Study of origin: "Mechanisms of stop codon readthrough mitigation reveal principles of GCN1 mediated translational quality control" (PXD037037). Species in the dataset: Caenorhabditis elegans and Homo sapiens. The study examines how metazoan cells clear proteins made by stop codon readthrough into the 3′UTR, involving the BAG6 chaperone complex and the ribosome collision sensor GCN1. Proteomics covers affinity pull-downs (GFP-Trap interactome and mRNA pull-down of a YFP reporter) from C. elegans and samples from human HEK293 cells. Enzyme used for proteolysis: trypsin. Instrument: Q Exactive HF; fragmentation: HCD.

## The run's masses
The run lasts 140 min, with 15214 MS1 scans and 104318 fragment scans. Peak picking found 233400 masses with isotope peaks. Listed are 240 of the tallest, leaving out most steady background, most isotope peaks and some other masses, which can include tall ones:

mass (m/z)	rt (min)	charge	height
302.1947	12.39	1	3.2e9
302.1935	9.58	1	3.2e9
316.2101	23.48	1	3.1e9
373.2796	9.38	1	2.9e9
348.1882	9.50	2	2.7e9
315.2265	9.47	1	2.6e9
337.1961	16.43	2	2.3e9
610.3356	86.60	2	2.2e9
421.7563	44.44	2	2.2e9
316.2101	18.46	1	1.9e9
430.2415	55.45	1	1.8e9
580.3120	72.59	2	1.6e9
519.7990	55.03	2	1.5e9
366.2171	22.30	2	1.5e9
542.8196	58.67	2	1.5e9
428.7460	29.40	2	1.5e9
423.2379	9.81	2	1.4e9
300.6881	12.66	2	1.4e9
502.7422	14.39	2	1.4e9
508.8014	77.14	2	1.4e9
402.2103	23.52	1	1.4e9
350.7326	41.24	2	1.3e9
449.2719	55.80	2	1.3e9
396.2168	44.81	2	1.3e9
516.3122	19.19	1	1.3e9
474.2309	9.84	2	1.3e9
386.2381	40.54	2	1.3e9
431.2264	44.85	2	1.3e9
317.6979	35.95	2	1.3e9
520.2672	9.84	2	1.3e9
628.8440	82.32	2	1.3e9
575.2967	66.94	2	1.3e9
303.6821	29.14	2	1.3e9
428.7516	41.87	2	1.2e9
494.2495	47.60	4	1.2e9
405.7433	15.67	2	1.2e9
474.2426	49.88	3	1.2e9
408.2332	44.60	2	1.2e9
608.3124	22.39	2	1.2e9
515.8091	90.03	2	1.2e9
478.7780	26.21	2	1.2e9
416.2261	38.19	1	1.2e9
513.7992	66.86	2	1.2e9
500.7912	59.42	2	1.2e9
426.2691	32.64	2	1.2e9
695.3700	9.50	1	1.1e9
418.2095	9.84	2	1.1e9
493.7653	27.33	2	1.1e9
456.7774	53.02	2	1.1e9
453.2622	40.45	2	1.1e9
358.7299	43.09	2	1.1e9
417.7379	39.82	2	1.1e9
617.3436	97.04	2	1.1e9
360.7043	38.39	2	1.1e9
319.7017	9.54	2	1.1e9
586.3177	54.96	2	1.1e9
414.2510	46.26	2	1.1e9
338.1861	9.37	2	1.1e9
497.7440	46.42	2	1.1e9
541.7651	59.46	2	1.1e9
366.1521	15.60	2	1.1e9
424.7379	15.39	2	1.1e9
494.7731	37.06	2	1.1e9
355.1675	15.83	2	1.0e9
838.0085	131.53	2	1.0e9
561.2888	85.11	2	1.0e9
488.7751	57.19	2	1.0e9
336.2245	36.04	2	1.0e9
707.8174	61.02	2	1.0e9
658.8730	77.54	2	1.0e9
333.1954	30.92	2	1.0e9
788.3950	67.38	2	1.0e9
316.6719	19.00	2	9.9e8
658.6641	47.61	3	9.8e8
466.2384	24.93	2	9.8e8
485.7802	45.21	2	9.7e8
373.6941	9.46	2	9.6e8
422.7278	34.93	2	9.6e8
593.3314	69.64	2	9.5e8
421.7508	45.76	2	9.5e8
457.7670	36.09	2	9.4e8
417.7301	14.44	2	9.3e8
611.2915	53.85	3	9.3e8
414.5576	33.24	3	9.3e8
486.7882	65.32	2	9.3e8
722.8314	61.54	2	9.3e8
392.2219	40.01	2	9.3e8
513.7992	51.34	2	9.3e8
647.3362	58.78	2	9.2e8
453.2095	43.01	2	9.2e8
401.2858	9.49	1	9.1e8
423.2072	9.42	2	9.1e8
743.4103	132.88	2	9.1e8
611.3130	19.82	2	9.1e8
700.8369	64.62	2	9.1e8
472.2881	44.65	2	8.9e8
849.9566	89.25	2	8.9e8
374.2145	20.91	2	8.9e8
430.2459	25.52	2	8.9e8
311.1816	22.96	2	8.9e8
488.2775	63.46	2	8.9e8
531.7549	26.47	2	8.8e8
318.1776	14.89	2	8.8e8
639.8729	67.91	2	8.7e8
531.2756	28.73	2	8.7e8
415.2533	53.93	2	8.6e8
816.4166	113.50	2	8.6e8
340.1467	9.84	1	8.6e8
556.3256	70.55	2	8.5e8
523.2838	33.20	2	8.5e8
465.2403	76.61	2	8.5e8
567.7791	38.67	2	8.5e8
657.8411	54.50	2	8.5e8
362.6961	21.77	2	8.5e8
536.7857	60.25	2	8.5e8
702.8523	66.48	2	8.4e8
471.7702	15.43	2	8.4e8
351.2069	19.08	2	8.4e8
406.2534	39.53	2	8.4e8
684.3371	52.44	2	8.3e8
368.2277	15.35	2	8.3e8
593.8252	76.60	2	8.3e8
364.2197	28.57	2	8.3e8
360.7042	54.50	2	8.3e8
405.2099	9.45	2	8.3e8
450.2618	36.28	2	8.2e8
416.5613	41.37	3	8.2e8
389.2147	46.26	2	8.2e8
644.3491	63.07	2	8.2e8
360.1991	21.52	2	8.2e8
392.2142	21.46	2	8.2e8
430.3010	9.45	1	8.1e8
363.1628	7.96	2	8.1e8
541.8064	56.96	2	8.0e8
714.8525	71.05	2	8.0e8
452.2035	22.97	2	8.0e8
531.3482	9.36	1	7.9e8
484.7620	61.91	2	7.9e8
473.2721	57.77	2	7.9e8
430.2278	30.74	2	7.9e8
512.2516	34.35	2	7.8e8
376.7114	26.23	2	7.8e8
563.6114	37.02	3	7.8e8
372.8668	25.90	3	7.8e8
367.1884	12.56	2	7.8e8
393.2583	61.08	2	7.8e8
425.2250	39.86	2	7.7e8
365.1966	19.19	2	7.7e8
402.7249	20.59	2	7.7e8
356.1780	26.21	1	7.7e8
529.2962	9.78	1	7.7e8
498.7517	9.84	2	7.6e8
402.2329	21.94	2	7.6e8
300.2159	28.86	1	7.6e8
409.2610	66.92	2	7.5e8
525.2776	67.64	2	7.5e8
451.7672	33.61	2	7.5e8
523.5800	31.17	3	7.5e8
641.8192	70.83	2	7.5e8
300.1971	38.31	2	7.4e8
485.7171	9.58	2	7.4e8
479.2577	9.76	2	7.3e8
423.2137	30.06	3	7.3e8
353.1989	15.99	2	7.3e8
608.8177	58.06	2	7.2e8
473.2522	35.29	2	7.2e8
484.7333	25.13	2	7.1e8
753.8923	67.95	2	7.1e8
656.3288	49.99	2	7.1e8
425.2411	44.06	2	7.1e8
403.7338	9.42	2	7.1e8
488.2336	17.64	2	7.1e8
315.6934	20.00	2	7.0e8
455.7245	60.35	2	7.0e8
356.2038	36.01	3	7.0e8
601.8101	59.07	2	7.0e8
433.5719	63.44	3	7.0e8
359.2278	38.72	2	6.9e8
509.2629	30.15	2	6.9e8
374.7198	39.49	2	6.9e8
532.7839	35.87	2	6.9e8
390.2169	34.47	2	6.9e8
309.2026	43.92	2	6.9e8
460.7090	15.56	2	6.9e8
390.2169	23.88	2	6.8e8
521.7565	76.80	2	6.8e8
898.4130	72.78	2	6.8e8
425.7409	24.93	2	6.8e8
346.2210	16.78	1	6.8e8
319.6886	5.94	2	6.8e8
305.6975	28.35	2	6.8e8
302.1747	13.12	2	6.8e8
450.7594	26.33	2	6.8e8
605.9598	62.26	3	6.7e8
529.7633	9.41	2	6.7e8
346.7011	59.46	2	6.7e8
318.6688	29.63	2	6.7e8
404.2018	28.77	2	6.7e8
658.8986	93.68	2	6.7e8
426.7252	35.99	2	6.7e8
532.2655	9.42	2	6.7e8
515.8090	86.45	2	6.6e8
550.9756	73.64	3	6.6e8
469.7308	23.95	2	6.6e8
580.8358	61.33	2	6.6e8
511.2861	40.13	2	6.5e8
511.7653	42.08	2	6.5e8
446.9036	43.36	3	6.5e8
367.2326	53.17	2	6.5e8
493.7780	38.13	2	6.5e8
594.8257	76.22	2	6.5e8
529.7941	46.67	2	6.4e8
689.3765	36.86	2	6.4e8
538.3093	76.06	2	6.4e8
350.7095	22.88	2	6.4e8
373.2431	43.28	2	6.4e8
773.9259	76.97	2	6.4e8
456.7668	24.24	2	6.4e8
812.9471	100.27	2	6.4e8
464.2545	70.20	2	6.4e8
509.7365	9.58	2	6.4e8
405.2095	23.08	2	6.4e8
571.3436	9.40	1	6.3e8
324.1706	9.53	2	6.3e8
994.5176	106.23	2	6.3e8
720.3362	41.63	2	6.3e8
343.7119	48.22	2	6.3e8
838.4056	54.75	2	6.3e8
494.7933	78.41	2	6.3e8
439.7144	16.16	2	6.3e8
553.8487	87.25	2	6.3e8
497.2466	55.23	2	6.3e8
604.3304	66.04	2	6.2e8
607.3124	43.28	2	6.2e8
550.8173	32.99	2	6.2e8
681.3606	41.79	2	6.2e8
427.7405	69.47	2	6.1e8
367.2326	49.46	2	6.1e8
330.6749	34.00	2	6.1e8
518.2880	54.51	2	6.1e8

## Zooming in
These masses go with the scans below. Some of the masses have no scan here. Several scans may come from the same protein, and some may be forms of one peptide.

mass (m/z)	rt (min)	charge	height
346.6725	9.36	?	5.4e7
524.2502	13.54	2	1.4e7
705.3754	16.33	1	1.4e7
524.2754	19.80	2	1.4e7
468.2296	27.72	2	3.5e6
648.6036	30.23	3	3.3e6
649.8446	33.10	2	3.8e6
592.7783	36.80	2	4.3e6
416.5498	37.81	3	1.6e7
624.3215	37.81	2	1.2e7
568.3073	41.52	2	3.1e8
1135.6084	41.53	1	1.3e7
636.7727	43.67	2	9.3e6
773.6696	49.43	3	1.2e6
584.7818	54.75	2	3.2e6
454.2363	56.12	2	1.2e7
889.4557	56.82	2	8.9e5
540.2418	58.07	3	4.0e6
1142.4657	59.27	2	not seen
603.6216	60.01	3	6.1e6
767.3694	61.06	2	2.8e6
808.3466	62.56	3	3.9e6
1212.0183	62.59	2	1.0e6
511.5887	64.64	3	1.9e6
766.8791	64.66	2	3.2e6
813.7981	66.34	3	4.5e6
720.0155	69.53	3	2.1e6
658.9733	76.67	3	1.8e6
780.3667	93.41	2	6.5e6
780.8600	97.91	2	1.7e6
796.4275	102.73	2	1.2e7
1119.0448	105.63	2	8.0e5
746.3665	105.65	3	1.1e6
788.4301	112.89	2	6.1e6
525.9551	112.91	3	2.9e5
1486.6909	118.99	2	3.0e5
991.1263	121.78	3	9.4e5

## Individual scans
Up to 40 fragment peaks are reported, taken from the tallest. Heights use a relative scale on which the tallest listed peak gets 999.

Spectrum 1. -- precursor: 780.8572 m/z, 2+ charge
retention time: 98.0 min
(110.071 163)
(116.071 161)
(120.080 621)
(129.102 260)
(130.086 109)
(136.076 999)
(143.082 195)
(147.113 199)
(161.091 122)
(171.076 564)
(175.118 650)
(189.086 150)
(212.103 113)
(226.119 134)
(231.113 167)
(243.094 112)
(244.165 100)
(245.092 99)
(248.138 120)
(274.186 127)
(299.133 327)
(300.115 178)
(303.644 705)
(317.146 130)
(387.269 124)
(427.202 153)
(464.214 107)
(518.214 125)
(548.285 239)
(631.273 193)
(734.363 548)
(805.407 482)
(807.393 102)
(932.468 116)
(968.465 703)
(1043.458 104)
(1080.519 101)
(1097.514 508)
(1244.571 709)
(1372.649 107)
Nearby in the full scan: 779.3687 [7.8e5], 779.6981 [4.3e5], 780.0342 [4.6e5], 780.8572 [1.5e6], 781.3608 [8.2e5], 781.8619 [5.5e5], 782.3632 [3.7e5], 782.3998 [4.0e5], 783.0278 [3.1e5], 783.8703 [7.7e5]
Candidates: unidentified

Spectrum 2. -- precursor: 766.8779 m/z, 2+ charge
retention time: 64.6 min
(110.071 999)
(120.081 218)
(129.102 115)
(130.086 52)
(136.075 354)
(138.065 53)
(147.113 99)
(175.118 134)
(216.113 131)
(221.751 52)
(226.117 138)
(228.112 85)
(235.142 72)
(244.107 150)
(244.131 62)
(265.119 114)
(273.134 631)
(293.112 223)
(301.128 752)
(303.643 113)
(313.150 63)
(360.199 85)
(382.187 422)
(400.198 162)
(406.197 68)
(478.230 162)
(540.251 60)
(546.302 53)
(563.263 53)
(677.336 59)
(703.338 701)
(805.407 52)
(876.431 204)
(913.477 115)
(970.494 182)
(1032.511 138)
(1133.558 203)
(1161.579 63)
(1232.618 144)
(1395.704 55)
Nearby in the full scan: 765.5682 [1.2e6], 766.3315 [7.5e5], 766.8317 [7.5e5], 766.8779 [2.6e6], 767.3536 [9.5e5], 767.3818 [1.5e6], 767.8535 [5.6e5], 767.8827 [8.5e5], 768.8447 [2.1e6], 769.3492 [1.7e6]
Candidates:
1) HYVYGPLPQSFD[Dehydrated]K: very likely
Protein: Cytochrome c oxidase subunit 4 isoform 1, mitochondrial (COX4I1, P13073, Homo sapiens)
Peak annotations: 110.071 immonium H; 301.128 b2+; 703.338 y6+; 273.134 a2+; 382.187 b3-H2O+; 136.075 immonium Y; 120.081 immonium F; 1133.558 y10+; 970.494 y9+; 478.230 y4+; 400.198 b3+; 1232.618 y11+; 226.117 y2-H2O+; 913.477 y8+; 129.102 y1-H2O+; 147.113 y1+; 313.150 int. PQS; 244.131 y2+; 1395.704 y12+; 563.263 b4+; 130.086 y1-NH3+

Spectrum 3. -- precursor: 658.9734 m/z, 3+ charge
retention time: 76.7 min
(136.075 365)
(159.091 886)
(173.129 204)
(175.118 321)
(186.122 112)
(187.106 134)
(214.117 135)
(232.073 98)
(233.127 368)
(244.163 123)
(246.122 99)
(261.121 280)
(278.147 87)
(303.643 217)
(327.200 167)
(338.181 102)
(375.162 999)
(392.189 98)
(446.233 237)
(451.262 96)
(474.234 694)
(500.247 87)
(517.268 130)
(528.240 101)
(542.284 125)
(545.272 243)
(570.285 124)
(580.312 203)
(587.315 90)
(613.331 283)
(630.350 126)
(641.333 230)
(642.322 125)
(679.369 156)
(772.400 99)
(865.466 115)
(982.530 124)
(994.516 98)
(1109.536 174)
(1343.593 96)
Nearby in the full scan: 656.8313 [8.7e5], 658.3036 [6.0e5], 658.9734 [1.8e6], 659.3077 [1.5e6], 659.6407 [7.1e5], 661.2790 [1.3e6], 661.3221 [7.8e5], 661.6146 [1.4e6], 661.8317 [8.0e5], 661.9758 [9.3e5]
Candidates:
1) ASWSSLSM[Oxidation]DEK[Carboxymethyl]VELYR: likely
Protein: Cytochrome c oxidase subunit 4 isoform 1, mitochondrial (COX4I1, P13073, Homo sapiens), if the peptide is right
Peak annotations: 159.091 immonium W; 136.075 immonium Y; 175.118 y1+; 580.312 y4+; 1109.536 y8+; 679.369 y5+; 865.466 y6+; 338.181 y2+; 994.516 y7+; 451.262 y3+; 1343.593 y10+

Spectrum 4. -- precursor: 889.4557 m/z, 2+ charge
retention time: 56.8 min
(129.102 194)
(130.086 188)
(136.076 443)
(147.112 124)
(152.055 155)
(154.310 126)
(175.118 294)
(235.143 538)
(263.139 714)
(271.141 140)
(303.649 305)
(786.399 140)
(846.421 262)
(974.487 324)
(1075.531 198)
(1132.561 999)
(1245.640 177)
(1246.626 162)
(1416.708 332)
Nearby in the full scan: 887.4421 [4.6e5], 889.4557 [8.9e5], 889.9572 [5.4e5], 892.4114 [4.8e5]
Candidates:
1) VYVGNLGTGAGK[Carboxymethyl]GELER: likely
Protein: Serine/arginine-rich splicing factor 7 (SRSF7, Q16629, Homo sapiens), if the peptide is right
Peak annotations: 1132.561 y11+; 263.139 b2+; 235.143 a2+; 136.076 immonium Y; 1416.708 y14+; 974.487 y9+; 175.118 y1+; 846.421 y7+; 1075.531 y10+; 1245.640 y12+; 786.399 b8-H2O+; 271.141 int. VGN

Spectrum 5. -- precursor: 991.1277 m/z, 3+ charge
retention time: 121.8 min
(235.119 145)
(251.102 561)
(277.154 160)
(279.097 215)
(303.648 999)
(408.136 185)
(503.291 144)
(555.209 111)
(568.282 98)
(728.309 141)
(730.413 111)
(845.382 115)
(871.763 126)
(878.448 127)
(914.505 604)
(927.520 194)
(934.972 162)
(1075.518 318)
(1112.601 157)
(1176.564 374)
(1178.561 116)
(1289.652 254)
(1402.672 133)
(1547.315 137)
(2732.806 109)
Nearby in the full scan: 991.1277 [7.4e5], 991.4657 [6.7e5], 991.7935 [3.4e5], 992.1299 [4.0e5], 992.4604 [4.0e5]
Candidates: none found

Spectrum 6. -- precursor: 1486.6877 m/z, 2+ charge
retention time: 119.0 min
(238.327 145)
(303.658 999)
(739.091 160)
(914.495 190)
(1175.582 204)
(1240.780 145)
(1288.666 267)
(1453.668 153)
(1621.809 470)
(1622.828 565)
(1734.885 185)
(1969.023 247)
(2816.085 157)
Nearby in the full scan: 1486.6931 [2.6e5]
Candidates:
1) DYEFM[Oxidation]WN[Deamidated]PHLGYILTC[Carbamidomethyl]PSNLGTGLR selected as M+1: toss-up
2) DYEFM[Oxidation]WNPHLGYILTC[Carbamidomethyl]PSNLGTGLR selected as M+2: long shot
Protein: Creatine kinase B-type (CKB, P12277, Homo sapiens), if the peptide is right
Peak annotations (first sequence): 1621.809 y15+; 1288.666 y12+; 1969.023 y18+; 1175.582 y11+; 914.495 y9+

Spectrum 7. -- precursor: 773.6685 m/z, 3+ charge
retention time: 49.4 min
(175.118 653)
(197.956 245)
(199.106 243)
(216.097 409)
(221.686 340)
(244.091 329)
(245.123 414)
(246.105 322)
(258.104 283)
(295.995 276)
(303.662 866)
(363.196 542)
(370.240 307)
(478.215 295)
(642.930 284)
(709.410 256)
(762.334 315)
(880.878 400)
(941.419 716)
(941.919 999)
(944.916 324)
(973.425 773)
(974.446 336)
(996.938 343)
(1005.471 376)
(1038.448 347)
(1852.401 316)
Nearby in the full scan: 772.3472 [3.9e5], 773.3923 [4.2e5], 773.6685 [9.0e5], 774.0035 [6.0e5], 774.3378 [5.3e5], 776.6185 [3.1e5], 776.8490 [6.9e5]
Candidates:
1) TGSQGQC[Carbamidomethyl]TQ[Deamidated]VRVEFM[Oxidation]DDTSR: likely
Protein: Small ribosomal subunit protein eS28 (RPS28, P62857, Homo sapiens), if the peptide is right
Peak annotations: 941.919 y16-CH4SO++ M+1; 973.425 y16++; 941.419 y16-CH4SO++; 175.118 y1+; 363.196 y3+; 245.123 y2-NH3+; 880.878 y14++; 944.916 y15++; 246.105 b3+; 478.215 y4+

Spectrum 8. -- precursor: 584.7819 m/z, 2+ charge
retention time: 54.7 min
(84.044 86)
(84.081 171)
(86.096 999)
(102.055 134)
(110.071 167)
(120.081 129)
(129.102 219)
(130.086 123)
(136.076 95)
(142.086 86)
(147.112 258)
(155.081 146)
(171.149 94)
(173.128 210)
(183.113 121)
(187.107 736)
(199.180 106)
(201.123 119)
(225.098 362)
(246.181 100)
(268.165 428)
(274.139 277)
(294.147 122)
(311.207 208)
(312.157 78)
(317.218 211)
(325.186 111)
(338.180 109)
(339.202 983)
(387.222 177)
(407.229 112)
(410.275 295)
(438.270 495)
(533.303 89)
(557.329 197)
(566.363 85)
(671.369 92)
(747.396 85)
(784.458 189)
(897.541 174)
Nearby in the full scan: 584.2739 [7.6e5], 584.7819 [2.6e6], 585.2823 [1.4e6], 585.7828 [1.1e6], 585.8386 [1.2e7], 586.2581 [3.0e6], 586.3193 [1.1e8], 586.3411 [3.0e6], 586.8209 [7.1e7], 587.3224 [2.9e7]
Candidates:
1) LSEMDSVLM[Oxidation]K: very likely
Protein: GPI ethanolamine phosphate transferase 2, catalytic subunit (PIGG, Q5H8A4, Homo sapiens)
Peak annotations: 86.096 immonium L/I; 147.112 y1+; 129.102 y1-H2O+; 173.128 a2+; 84.081 immonium K-NH3; 102.055 immonium E; 130.086 y1-NH3+; 294.147 y2+; 183.113 b2-H2O+; 201.123 b2+; 407.229 y3+; 84.044 immonium E-H2O; 312.157 b3-H2O+

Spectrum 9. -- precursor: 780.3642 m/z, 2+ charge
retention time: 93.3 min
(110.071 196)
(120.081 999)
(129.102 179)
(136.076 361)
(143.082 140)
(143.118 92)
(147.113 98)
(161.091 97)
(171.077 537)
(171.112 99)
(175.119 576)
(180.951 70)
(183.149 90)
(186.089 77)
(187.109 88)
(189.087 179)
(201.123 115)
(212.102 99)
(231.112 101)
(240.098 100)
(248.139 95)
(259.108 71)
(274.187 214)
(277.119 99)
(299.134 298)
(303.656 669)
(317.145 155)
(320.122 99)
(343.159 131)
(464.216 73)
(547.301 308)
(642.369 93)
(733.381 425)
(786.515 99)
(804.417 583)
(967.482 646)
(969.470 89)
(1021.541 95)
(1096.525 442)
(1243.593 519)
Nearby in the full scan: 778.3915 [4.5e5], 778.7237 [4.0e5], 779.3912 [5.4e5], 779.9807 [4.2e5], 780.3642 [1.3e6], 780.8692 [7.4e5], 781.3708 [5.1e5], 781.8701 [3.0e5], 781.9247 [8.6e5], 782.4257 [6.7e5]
Candidates:
1) STQFEYAWC[Carbamidomethyl]LVR: near certain
Protein: Mitochondrial fission 1 protein (FIS1, Q9Y3D6, Homo sapiens)
Peak annotations: 120.081 immonium F; 967.482 y7+; 804.417 y6+; 175.119 y1+; 171.077 b2-H2O+; 1243.593 y9+; 1096.525 y8+; 733.381 y5+; 136.076 immonium Y; 547.301 y4+; 299.134 b3-H2O+; 274.187 y2+; 189.087 b2+; 317.145 b3+; 277.119 int. FE; 161.091 a2+; 464.216 b4+; 259.108 int. FE-H2O

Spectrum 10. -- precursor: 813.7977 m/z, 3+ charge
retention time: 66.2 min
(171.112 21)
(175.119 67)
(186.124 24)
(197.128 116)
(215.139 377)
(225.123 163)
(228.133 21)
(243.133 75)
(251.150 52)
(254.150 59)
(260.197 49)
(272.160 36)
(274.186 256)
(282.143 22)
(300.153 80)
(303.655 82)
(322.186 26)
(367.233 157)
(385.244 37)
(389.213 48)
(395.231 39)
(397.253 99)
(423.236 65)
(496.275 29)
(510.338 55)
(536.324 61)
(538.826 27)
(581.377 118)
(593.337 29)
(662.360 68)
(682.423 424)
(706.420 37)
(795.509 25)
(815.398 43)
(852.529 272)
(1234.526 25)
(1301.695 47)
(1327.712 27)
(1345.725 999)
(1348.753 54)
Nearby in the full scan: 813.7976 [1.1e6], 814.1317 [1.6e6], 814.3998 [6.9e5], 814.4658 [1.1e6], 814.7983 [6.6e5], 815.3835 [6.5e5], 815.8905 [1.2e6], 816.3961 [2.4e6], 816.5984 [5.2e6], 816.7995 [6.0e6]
Candidates: none found

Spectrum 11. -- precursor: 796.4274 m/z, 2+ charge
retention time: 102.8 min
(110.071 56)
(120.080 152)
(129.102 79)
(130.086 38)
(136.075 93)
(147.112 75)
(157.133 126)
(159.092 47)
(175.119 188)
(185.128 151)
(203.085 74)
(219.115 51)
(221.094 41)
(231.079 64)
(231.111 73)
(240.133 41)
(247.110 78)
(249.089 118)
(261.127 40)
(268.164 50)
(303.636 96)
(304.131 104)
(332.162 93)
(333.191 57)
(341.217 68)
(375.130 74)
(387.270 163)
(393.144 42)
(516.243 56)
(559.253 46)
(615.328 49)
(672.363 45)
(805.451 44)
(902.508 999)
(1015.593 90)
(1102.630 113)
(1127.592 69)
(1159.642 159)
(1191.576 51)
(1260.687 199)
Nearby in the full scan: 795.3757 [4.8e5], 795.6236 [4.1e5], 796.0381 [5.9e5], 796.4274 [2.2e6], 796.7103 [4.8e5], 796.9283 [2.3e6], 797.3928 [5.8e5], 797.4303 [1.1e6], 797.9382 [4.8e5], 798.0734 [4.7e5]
Candidates:
1) ALM[Oxidation]TGSLPGFVDVIR: near certain
Protein: GPI ethanolamine phosphate transferase 2, catalytic subunit (PIGG, Q5H8A4, Homo sapiens)
Peak annotations: 902.508 y8+; 1260.687 y12+; 175.119 y1+; 387.270 y3+; 1159.642 y11+; 120.080 immonium F; 185.128 b2+; 157.133 a2+; 249.089 int. M[Oxidation]T; 1102.630 y10+; 332.162 b3+; 1015.593 y9+; 231.079 int. M[Oxidation]T-H2O; 516.243 int. PGFVD; 268.164 b3-CH4SO+; 559.253 b6-H2O+; 805.451 y7+; 393.144 int. M[Oxidation]TGS; 221.094 int. M[Oxidation]T-CO; 261.127 int. LM[Oxidation]

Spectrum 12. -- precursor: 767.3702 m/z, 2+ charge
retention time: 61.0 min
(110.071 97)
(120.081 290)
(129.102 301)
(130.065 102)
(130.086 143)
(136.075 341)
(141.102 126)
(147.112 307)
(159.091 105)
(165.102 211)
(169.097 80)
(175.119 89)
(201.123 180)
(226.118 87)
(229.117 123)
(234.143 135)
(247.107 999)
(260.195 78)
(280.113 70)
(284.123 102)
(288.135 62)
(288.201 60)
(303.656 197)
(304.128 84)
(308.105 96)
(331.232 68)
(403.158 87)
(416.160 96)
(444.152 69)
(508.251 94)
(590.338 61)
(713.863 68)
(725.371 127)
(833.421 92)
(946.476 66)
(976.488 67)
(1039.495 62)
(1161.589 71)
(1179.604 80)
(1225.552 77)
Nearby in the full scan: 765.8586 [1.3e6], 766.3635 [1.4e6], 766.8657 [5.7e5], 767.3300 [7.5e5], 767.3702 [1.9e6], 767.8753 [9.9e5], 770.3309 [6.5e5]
Candidates:
1) APGM[Oxidation]NTIDQGMAALK: near certain
Protein: YTH domain-containing family protein 2 (YTHDF2, Q9Y5A9, Homo sapiens)
Peak annotations: 147.112 y1+; 129.102 y1-H2O+; 130.086 y1-NH3+; 141.102 a2+; 833.421 y8+; 226.118 b3+; 169.097 b2+; 260.195 y2+; 1161.589 y11+; 331.232 y3+; 590.338 y6+

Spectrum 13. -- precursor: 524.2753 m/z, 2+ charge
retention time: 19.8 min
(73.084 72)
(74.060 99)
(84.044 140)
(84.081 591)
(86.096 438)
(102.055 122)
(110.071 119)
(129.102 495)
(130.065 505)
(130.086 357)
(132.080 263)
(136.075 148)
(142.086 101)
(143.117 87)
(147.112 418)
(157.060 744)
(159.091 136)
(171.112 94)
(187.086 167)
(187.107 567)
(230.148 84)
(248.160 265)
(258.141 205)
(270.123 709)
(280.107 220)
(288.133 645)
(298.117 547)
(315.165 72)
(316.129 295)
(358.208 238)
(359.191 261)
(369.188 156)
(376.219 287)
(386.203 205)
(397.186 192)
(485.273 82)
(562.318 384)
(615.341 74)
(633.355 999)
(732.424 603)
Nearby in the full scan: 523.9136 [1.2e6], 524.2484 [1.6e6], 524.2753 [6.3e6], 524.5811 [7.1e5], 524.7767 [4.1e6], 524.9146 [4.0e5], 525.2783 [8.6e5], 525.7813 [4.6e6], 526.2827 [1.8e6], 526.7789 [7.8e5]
Candidates:
1) EWVAK[Carboxymethyl]QTK: likely
Protein: Cytochrome c oxidase subunit 4 isoform 1, mitochondrial (COX4I1, P13073, Homo sapiens), if the peptide is right
Peak annotations: 633.355 y5+; 288.133 a2+; 732.424 y6+; 84.081 immonium K-NH3; 298.117 b2-H2O+; 129.102 y1-H2O+; 147.112 y1+; 562.318 y4+; 130.086 y1-NH3+; 316.129 b2+; 376.219 y3+; 248.160 y2+; 359.191 y3-NH3+; 358.208 y3-H2O+; 386.203 int. AK[Carboxymethyl]Q; 397.186 b3-H2O+; 84.044 immonium E-H2O; 159.091 immonium W; 102.055 a1+; 74.060 immonium T; 171.112 int. VA; 143.117 int. VA-CO; 230.148 y2-H2O+; 485.273 int. VAK[Carboxymethyl]Q; 615.341 y5-H2O+; 315.165 int. K[Carboxymethyl]Q

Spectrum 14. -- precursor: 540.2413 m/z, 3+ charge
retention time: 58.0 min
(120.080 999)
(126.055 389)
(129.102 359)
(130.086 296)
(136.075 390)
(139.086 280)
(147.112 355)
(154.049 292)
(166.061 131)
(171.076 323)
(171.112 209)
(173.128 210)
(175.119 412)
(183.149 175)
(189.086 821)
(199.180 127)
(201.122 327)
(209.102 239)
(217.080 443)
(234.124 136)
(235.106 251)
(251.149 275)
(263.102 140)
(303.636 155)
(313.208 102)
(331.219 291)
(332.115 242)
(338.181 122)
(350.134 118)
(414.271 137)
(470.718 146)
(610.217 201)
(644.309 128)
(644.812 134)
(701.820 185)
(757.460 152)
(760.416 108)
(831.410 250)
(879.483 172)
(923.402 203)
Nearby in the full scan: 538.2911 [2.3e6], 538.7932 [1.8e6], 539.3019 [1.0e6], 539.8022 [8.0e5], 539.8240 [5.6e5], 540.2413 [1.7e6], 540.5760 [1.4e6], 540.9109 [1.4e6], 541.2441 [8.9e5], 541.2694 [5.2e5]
Candidates:
1) SEDFSLPAYM[Dioxidation]DRR: long shot
Protein: Cytochrome c oxidase subunit 4 isoform 1, mitochondrial (COX4I1, P13073, Homo sapiens), if the peptide is right
Peak annotations: 120.080 immonium F; 189.086 a2+; 217.080 b2+; 175.119 y1+; 136.075 immonium Y; 201.122 int. SL; 331.219 y2+; 235.106 int. FS; 173.128 int. SL-CO; 923.402 y7-NH3+; 610.217 int. PAYM[Dioxidation]D; 701.820 y11++; 470.718 y7++; 263.102 int. DF; 644.812 y10++ M+1; 644.309 y10++; 350.134 int. DFS; 313.208 y2-H2O+

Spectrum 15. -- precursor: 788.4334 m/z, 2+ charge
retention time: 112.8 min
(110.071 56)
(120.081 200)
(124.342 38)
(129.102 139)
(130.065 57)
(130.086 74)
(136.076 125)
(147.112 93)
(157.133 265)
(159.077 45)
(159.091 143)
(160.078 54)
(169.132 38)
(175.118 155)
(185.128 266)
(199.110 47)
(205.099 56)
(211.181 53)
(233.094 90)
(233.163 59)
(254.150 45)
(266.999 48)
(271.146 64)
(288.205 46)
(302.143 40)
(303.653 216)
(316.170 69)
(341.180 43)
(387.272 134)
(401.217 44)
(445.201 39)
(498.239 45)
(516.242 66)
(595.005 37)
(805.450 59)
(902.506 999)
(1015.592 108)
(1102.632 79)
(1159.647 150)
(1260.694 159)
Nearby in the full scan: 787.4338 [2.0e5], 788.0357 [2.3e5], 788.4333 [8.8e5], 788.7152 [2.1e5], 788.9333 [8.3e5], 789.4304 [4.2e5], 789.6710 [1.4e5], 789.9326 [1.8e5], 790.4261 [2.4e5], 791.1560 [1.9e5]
Against scan 11, this peptide measures about 15.99 Da lighter. Recurring here: scan 11's y1+, y3+, y7+, y8+, y9+, y10+, y11+ and y12+. Shifted by that mass: that scan's b3+ to 316.170.
Candidates:
1) ALMTGSLPGFVDVIR: near certain
Protein: GPI ethanolamine phosphate transferase 2, catalytic subunit (PIGG, Q5H8A4, Homo sapiens)
Peak annotations: 902.506 y8+; 185.128 b2+; 157.133 a2+; 120.081 immonium F; 1260.694 y12+; 175.118 y1+; 1159.647 y11+; 387.272 y3+; 1015.592 y9+; 233.094 int. MT; 1102.632 y10+; 316.170 b3+; 516.242 int. PGFVD; 805.450 y7+; 205.099 int. MT-CO; 288.205 y2+; 159.077 int. TG; 401.217 int. PGFV

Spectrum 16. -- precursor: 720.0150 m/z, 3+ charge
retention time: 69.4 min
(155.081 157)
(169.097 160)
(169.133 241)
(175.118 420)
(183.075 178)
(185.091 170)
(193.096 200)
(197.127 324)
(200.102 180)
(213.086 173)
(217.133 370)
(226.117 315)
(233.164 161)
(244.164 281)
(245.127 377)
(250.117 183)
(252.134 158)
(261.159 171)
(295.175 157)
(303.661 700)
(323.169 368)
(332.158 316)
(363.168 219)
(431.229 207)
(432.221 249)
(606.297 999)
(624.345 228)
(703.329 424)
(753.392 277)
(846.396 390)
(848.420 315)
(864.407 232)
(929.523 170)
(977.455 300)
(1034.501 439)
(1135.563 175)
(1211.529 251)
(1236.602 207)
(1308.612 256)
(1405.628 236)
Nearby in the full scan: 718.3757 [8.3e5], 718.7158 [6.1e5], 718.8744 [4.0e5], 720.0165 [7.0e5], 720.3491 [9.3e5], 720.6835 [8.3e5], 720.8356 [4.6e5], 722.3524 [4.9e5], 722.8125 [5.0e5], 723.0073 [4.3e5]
Candidates:
1) VPFSPGPAPPPHMGELDQER: very likely
Protein: GRB10-interacting GYF protein 2 (GIGYF2, Q6Y7W6, Homo sapiens)
Peak annotations: 703.329 y12++; 175.118 y1+; 846.396 y7+; 323.169 int. PGPA; 197.127 b2+; 332.158 int. PFS; 226.117 int. GPA; 753.392 b8+; 1308.612 y11+; 1211.529 y10+; 432.221 y3+; 169.133 a2+; 1405.628 y12+; 864.407 y16++; 431.229 b4+; 252.134 int. PGP

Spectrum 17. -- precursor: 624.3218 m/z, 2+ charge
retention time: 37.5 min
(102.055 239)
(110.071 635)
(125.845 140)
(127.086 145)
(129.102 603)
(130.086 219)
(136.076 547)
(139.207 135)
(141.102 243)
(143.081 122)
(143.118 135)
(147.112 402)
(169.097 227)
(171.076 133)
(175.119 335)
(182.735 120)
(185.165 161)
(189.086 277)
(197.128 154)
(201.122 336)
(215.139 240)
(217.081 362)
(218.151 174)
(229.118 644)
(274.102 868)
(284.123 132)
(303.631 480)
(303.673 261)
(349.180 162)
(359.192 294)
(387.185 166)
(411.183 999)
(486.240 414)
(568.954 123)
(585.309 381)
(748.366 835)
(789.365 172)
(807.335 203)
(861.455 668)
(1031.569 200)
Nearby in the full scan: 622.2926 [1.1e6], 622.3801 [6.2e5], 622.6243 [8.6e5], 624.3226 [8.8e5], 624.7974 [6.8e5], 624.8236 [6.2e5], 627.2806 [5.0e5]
Candidates:
1) SEGLLYVHSSR: near certain
Protein: Cytochrome c oxidase assembly factor 1 homolog (COA1, Q9GZY4, Homo sapiens)
Peak annotations: 274.102 b3+; 748.366 y6+; 861.455 y7+; 110.071 immonium H; 136.076 immonium Y; 486.240 y4+; 585.309 y5+; 217.081 b2+; 175.119 y1+; 359.192 a4+; 189.086 a2+; 102.055 immonium E; 1031.569 y9+; 387.185 b4+; 349.180 y3+

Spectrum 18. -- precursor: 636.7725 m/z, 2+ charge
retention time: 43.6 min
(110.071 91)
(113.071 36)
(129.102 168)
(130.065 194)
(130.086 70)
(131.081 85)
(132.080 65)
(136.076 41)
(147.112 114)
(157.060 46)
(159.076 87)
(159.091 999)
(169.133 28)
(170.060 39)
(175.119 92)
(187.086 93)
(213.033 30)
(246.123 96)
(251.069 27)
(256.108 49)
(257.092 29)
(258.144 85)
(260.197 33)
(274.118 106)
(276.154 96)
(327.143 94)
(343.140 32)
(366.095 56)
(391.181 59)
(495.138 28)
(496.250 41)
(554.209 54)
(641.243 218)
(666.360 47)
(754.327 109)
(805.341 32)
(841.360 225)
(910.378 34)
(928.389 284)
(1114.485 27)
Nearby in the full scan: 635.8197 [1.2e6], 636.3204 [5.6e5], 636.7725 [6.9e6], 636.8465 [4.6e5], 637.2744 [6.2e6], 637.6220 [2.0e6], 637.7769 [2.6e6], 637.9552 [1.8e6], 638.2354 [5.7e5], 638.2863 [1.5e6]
Candidates:
1) ASWSSLSM[Dioxidation]DEK: very likely
Protein: Cytochrome c oxidase subunit 4 isoform 1, mitochondrial (COX4I1, P13073, Homo sapiens)
Peak annotations: 159.091 immonium W; 928.389 y8+; 841.360 y7+; 641.243 y5+; 129.102 y1-H2O+; 147.112 y1+; 754.327 y6+; 274.118 int. SW; 246.123 int. SW-CO; 276.154 y2+; 327.143 b3-H2O+; 159.076 b2+; 131.081 a2+; 258.144 y2-H2O+; 130.086 y1-NH3+; 391.181 y3+; 366.095 int. SM[Dioxidation]D; 554.209 y4+; 256.108 int. SW-H2O; 910.378 y8-H2O+; 495.138 int. SM[Dioxidation]DE; 251.069 int. SM[Dioxidation]

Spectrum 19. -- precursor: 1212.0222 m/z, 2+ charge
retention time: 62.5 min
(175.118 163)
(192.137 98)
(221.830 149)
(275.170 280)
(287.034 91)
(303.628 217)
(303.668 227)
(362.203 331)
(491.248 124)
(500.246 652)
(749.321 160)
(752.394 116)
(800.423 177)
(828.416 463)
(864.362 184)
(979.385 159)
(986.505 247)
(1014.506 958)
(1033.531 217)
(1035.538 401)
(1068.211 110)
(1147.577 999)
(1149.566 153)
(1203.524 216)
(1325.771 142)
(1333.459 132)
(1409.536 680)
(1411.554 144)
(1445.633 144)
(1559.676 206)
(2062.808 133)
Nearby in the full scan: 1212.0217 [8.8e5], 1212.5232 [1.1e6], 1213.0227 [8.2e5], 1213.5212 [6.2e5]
Candidates:
1) RVEDQSIWPSMDDDEEESGAK: very likely
Protein: Transmembrane protein 115 (TMEM115, Q12893, Homo sapiens)
Peak annotations: 1014.506 b8+; 1409.536 y13+; 500.246 b4+; 828.416 b7+; 362.203 y4+; 275.170 y3+; 986.505 a8+; 1203.524 precursor-NH3++; 1559.676 b13+; 864.362 y8+; 800.423 a7+; 749.321 y7+; 979.385 y9+; 491.248 y5+

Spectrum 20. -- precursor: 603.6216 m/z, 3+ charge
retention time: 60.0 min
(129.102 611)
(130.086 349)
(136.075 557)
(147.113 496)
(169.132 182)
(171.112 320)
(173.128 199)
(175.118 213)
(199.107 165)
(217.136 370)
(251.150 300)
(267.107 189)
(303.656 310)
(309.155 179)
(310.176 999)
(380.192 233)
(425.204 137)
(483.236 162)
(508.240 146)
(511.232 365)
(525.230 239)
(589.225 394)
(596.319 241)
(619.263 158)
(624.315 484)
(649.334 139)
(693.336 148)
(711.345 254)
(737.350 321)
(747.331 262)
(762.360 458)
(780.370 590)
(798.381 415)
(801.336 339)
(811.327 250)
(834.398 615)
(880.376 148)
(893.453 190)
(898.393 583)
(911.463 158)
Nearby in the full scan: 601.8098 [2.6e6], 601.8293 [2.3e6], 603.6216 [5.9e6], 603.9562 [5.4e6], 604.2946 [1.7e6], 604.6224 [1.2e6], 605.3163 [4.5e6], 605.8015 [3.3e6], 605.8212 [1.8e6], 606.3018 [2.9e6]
Candidates:
1) MLEHLSSLPTQM[Oxidation]DYK: near certain
Protein: Signal peptidase complex subunit 1 (SPCS1, Q9Y6A9, Homo sapiens)
Peak annotations: 310.176 y2+; 834.398 y7-CH4SO+; 129.102 y1-H2O+; 780.370 b7-H2O+; 898.393 y7+; 136.075 immonium Y; 147.113 y1+; 624.315 b5+; 798.381 b7+; 589.225 int. PTQM[Oxidation]D; 217.136 a2+; 511.232 b4+; 130.086 y1-NH3+; 801.336 y6+; 171.112 int. PT-CO; 303.656 b5-H2O++; 251.150 int. HL; 711.345 b6+; 596.319 a5+; 380.192 int. LEH; 893.453 b8-H2O+; 267.107 int. EH; 199.107 int. PT; 483.236 a4+; 911.463 b8+; 880.376 y7-H2O+; 693.336 b6-H2O+; 508.240 y4-CH4SO+; 425.204 y3+

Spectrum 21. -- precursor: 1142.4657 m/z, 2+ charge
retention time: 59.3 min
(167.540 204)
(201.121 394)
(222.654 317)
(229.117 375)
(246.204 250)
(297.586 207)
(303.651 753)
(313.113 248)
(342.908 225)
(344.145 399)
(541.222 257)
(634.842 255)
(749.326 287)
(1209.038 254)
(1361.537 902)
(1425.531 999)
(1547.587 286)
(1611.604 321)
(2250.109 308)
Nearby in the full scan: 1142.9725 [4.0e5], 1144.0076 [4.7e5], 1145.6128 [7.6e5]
Candidates:
1) VEDQSIWPSM[Oxidation]DDDEEESGAK selected as M+1: very likely
Protein: Transmembrane protein 115 (TMEM115, Q12893, Homo sapiens)
Peak annotations: 1425.531 y13+; 1361.537 y13-CH4SO+; 344.145 b3+; 201.121 a2+; 229.117 b2+; 1611.604 y14+; 749.326 y7+; 541.222 b5-H2O+

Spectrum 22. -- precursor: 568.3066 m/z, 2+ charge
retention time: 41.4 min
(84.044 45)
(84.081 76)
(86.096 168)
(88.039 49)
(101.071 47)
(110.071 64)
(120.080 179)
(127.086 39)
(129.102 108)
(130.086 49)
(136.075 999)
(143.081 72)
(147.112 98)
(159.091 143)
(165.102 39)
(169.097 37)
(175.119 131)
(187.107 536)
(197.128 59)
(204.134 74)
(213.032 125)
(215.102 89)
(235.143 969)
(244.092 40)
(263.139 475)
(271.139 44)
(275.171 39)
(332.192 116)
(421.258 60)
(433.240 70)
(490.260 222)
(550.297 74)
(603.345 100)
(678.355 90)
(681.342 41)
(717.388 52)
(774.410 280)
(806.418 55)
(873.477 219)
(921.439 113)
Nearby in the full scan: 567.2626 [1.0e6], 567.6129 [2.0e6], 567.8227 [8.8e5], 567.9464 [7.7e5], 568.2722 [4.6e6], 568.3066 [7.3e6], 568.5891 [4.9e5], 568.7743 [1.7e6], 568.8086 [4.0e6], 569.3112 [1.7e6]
Candidates:
1) VYVGNLGTGAGK: near certain
Protein: Serine/arginine-rich splicing factor 7 (SRSF7, Q16629, Homo sapiens)
Peak annotations: 136.075 immonium Y; 235.143 a2+; 187.107 y2-NH3+; 263.139 b2+; 774.410 y9+; 490.260 y6+; 873.477 y10+; 86.096 immonium L/I; 332.192 y4+; 129.102 y1-H2O+; 603.345 y7+; 147.112 y1+; 84.081 immonium K-NH3; 204.134 y2+; 433.240 y5+; 717.388 y8+; 130.086 y1-NH3+; 271.139 int. VGN; 275.171 y3+

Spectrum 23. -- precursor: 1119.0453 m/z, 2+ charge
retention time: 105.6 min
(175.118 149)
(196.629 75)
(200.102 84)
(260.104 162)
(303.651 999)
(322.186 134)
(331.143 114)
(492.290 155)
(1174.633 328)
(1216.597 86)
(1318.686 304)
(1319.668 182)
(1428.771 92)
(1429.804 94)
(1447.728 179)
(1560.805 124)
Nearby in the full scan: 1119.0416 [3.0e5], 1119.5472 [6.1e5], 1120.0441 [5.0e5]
Candidates:
1) MQAQAM[Oxidation]LEGSPQLNMVGLFR: very likely
Protein: Mitochondrial adenyl nucleotide antiporter SLC25A24 (SLC25A24, Q6NUK1, Homo sapiens)
Peak annotations: 1174.633 y10+; 1318.686 y12+; 1447.728 y13+; 260.104 b2+; 492.290 y4+; 175.118 y1+; 322.186 y2+; 1560.805 y14+; 331.143 b3+; 200.102 int. QA

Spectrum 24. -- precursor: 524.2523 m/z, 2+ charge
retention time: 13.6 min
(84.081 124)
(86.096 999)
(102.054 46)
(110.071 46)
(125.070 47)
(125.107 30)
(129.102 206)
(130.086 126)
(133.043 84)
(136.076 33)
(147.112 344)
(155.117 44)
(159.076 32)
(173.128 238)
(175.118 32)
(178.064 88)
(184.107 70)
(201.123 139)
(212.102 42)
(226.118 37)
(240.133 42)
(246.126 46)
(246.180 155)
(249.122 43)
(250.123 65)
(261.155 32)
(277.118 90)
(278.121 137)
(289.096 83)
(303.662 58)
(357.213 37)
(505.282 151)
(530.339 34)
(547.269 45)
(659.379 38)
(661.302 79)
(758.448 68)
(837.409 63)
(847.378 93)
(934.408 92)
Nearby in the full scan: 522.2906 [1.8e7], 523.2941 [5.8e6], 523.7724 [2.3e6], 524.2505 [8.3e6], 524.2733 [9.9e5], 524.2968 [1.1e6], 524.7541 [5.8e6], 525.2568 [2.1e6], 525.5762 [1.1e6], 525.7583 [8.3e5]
Candidates:
1) LSGENGDEVK: near certain
Protein: Cytochrome c oxidase assembly factor 1 homolog (COA1, Q9GZY4, Homo sapiens)
Peak annotations: 86.096 immonium L/I; 147.112 y1+; 173.128 a2+; 129.102 y1-H2O+; 246.180 y2+; 201.123 b2+; 130.086 y1-NH3+; 84.081 immonium K-NH3; 847.378 y8+; 934.408 y9+; 102.054 immonium E; 547.269 y5+; 240.133 b3-H2O+; 357.213 y3-H2O+

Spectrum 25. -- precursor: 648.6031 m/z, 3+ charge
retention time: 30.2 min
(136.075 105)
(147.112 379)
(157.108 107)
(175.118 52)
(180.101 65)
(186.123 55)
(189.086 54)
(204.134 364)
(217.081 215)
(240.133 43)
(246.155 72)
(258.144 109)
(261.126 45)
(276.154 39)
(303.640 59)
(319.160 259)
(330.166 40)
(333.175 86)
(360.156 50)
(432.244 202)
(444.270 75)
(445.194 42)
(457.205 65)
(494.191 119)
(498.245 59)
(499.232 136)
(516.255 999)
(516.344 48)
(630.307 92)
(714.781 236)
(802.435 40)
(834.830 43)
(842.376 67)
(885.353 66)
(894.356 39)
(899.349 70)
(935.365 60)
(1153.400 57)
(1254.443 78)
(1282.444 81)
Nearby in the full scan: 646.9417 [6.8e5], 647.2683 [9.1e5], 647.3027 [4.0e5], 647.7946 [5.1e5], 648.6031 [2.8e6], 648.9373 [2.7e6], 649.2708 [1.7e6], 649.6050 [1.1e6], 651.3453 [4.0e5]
Candidates: unassigned

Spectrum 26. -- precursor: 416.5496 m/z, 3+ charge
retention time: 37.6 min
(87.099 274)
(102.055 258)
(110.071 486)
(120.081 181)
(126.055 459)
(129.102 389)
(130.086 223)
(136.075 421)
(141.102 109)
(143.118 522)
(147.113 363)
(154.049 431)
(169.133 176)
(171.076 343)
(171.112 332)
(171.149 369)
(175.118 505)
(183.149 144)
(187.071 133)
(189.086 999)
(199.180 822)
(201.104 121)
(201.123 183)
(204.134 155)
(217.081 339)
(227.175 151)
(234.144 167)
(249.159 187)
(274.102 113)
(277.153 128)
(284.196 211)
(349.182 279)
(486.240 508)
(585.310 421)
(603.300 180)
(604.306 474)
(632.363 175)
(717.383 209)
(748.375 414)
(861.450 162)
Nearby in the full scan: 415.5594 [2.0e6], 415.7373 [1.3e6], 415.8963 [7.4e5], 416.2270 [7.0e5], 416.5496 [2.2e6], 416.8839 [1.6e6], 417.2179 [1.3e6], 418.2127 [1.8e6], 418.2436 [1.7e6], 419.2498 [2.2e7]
Same neutral mass as scan 17, in a different charge state and at about the same time. Shared peaks include that scan's b2+, b3+, y1+, y3+, y4+, y5+, y6+ and y7+.
Candidates:
1) SEGLLYVHSSR: near certain
Protein: Cytochrome c oxidase assembly factor 1 homolog (COA1, Q9GZY4, Homo sapiens)
Peak annotations: 189.086 a2+; 486.240 y4+; 175.118 y1+; 110.071 immonium H; 585.310 y5+; 136.075 immonium Y; 748.375 y6+; 217.081 b2+; 349.182 y3+; 102.055 immonium E; 284.196 int. GLL; 861.450 y7+; 274.102 b3+

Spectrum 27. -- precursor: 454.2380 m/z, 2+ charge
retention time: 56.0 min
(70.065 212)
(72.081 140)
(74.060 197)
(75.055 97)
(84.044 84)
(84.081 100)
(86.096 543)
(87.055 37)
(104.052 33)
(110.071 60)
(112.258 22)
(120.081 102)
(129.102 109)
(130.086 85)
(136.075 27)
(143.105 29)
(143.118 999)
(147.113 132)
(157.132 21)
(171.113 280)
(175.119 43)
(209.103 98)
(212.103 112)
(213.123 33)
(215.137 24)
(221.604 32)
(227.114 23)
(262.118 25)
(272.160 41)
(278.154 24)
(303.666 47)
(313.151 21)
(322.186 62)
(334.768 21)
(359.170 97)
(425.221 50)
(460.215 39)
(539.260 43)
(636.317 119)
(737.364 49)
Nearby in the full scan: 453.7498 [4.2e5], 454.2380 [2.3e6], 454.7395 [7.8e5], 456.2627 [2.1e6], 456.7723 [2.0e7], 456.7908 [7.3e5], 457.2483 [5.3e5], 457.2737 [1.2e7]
Candidates:
1) GITPNFMK: near certain
Protein: Mitochondrial adenyl nucleotide antiporter SLC25A24 (SLC25A24, Q6NUK1, Homo sapiens) (or a close relative)
Peak annotations: 143.118 a2+; 86.096 immonium L/I; 171.113 b2+; 70.065 immonium P; 74.060 immonium T; 147.113 y1+; 636.317 y5+; 212.103 int. PN; 129.102 y1-H2O+; 120.081 immonium F; 84.081 immonium K-NH3; 359.170 int. PNF; 130.086 y1-NH3+; 425.221 y3+; 737.364 y6+; 539.260 y4+; 272.160 b3+; 87.055 immonium N; 104.052 immonium M; 262.118 int. NF; 215.137 int. IT; 278.154 y2+; 313.151 int. TPN

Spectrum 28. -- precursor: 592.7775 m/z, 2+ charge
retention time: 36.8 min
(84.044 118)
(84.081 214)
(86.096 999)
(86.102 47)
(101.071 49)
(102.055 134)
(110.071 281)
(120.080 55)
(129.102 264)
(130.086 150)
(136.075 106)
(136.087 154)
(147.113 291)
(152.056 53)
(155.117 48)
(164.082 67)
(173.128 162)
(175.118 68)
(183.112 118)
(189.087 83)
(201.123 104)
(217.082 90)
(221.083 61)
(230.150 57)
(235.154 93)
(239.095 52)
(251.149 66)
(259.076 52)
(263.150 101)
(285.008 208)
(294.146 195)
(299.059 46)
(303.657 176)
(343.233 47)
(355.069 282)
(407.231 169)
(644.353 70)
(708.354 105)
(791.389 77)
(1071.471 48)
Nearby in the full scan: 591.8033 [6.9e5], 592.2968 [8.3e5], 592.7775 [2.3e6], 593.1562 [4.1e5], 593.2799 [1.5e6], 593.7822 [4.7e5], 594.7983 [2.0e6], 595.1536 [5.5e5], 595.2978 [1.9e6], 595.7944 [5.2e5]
Relative to scan 8, this peptide measures about 15.99 Da heavier. Recurring here: that scan's b2+, y1+, y2+ and y3+.
Candidates:
1) LSEM[Oxidation]DSVLM[Oxidation]K: near certain
Protein: GPI ethanolamine phosphate transferase 2, catalytic subunit (PIGG, Q5H8A4, Homo sapiens)
Peak annotations: 86.096 immonium L/I; 147.113 y1+; 129.102 y1-H2O+; 84.081 immonium K-NH3; 294.146 y2+; 407.231 y3+; 173.128 a2+; 130.086 y1-NH3+; 102.055 immonium E; 84.044 immonium E-H2O; 183.112 b2-H2O+; 708.354 y6+; 201.123 b2+; 217.082 int. SE; 189.087 int. SE-CO; 791.389 y7-CH4SO+; 230.150 y2-CH4SO+; 1071.471 y9+; 343.233 y3-CH4SO+

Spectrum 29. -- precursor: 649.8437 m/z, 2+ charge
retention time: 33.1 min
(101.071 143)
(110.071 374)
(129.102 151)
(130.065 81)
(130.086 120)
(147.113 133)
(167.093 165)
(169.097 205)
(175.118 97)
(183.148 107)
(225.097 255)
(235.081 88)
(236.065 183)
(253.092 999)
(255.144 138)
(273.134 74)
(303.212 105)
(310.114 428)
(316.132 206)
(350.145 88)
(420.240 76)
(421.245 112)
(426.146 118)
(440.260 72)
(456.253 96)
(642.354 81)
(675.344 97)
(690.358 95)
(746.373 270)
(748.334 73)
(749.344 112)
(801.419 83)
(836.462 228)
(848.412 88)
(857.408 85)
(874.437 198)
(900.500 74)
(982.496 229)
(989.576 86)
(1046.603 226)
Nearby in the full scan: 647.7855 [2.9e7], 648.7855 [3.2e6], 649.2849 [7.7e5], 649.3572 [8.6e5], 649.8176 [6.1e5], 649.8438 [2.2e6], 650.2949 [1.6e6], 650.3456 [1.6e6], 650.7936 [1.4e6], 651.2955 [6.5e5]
Candidates:
1) DHPLPEVAH[Carbamidomethyl]VK: toss-up
Protein: Cytochrome c oxidase subunit 4 isoform 1, mitochondrial (COX4I1, P13073, Homo sapiens), if the peptide is right
Peak annotations: 253.092 b2+; 110.071 immonium H; 225.097 a2+; 836.462 y7+; 1046.603 y9+; 129.102 y1-H2O+; 147.113 y1+; 130.086 y1-NH3+; 690.358 int. PEVAH[Carbamidomethyl]V; 235.081 b2-H2O+; 350.145 b3+; 440.260 y3+

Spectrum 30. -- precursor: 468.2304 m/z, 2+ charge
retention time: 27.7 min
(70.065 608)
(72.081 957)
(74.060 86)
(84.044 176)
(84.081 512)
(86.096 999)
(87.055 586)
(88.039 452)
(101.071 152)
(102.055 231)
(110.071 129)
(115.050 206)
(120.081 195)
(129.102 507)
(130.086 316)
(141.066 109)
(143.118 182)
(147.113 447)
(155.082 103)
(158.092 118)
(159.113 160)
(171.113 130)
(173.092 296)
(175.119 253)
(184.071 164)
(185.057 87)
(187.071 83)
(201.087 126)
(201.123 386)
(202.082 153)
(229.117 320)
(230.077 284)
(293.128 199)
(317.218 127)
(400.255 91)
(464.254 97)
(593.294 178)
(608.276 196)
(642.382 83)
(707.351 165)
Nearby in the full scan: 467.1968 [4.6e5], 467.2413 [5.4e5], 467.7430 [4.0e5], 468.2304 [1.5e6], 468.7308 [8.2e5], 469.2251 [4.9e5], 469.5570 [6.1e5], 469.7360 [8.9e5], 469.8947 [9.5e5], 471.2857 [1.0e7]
Candidates:
1) NDLEM[Oxidation]GIK: very likely
Protein: Target of EGR1 protein 1 (TOE1, Q96GM8, Homo sapiens)
Peak annotations: 86.096 immonium L/I; 87.055 a1+; 84.081 immonium K-NH3; 129.102 y1-H2O+; 88.039 immonium D; 147.113 y1+; 130.086 y1-NH3+; 230.077 b2+; 102.055 immonium E; 593.294 y5+; 84.044 immonium E-H2O; 202.082 a2+; 317.218 y3+; 464.254 y4+; 400.255 y4-CH4SO+; 642.382 y6-CH4SO+

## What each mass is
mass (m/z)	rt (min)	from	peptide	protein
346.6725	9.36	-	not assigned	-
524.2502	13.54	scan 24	LSGENGDEVK	COA1
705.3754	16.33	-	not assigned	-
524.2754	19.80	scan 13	EWVAK[Carboxymethyl]QTK (uncertain)	COX4I1, if the peptide is right
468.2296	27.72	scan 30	NDLEM[Oxidation]GIK	TOE1
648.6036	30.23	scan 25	not assigned	-
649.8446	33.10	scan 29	DHPLPEVAH[Carbamidomethyl]VK (only a guess)	COX4I1, if the peptide is right
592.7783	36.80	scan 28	LSEM[Oxidation]DSVLM[Oxidation]K	PIGG
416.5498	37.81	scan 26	SEGLLYVHSSR	COA1
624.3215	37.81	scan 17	SEGLLYVHSSR	COA1
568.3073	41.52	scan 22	VYVGNLGTGAGK	SRSF7
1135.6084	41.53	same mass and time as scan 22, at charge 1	VYVGNLGTGAGK	SRSF7
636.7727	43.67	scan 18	ASWSSLSM[Dioxidation]DEK	COX4I1
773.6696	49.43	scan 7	TGSQGQC[Carbamidomethyl]TQ[Deamidated]VRVEFM[Oxidation]DDTSR (uncertain)	RPS28, if the peptide is right
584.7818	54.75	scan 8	LSEMDSVLM[Oxidation]K	PIGG
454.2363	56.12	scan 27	GITPNFMK	SLC25A24 (or a close relative)
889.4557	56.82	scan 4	VYVGNLGTGAGK[Carboxymethyl]GELER (uncertain)	SRSF7, if the peptide is right
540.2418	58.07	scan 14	SEDFSLPAYM[Dioxidation]DRR (only a guess)	COX4I1, if the peptide is right
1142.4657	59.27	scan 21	VEDQSIWPSM[Oxidation]DDDEEESGAK selected as M+1	TMEM115
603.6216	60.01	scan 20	MLEHLSSLPTQM[Oxidation]DYK	SPCS1
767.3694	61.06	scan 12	APGM[Oxidation]NTIDQGMAALK	YTHDF2
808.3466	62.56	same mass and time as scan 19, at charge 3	RVEDQSIWPSMDDDEEESGAK	TMEM115
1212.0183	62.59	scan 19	RVEDQSIWPSMDDDEEESGAK	TMEM115
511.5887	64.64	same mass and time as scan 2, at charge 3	HYVYGPLPQSFD[Dehydrated]K	COX4I1
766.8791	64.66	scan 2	HYVYGPLPQSFD[Dehydrated]K	COX4I1
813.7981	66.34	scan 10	not assigned	-
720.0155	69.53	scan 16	VPFSPGPAPPPHMGELDQER	GIGYF2
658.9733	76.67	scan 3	ASWSSLSM[Oxidation]DEK[Carboxymethyl]VELYR (uncertain)	COX4I1, if the peptide is right
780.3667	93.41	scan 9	STQFEYAWC[Carbamidomethyl]LVR	FIS1
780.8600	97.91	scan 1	not assigned	-
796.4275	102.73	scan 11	ALM[Oxidation]TGSLPGFVDVIR	PIGG
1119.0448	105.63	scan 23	MQAQAM[Oxidation]LEGSPQLNMVGLFR	SLC25A24
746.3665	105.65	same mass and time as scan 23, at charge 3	MQAQAM[Oxidation]LEGSPQLNMVGLFR	SLC25A24
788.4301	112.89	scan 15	ALMTGSLPGFVDVIR	PIGG
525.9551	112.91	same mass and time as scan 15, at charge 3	ALMTGSLPGFVDVIR	PIGG
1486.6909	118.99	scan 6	DYEFM[Oxidation]WN[Deamidated]PHLGYILTC[Carbamidomethyl]PSNLGTGLR selected as M+1 (uncertain)	CKB, if the peptide is right
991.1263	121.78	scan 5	not assigned	-

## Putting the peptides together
- Scans 2 and 18: 2 peptides of Cytochrome c oxidase subunit 4 isoform 1, mitochondrial (COX4I1, P13073, Homo sapiens). These scans cover residues 68-78 and 123-135 of its 169 residues. Scans 3, 13, 14 and 29 may belong here too.
- Scans 8, 11, 15 and 28: 2 peptides of GPI ethanolamine phosphate transferase 2, catalytic subunit (PIGG, Q5H8A4, Homo sapiens). These scans cover residues 121-135 and 236-245 of its 983 residues.
- Scans 17, 24 and 26: 2 peptides of Cytochrome c oxidase assembly factor 1 homolog (COA1, Q9GZY4, Homo sapiens). These scans cover residues 98-108 and 135-144 of its 146 residues.
- Scans 19 and 21: 2 peptides of Transmembrane protein 115 (TMEM115, Q12893, Homo sapiens). These scans cover residues 297-317 of its 351 residues.
- Scans 23 and 27: 2 peptides of Mitochondrial adenyl nucleotide antiporter SLC25A24 (SLC25A24, Q6NUK1, Homo sapiens). These scans cover residues 413-432 and 446-453 of its 477 residues. 1 of the peptides could also come from a close relative.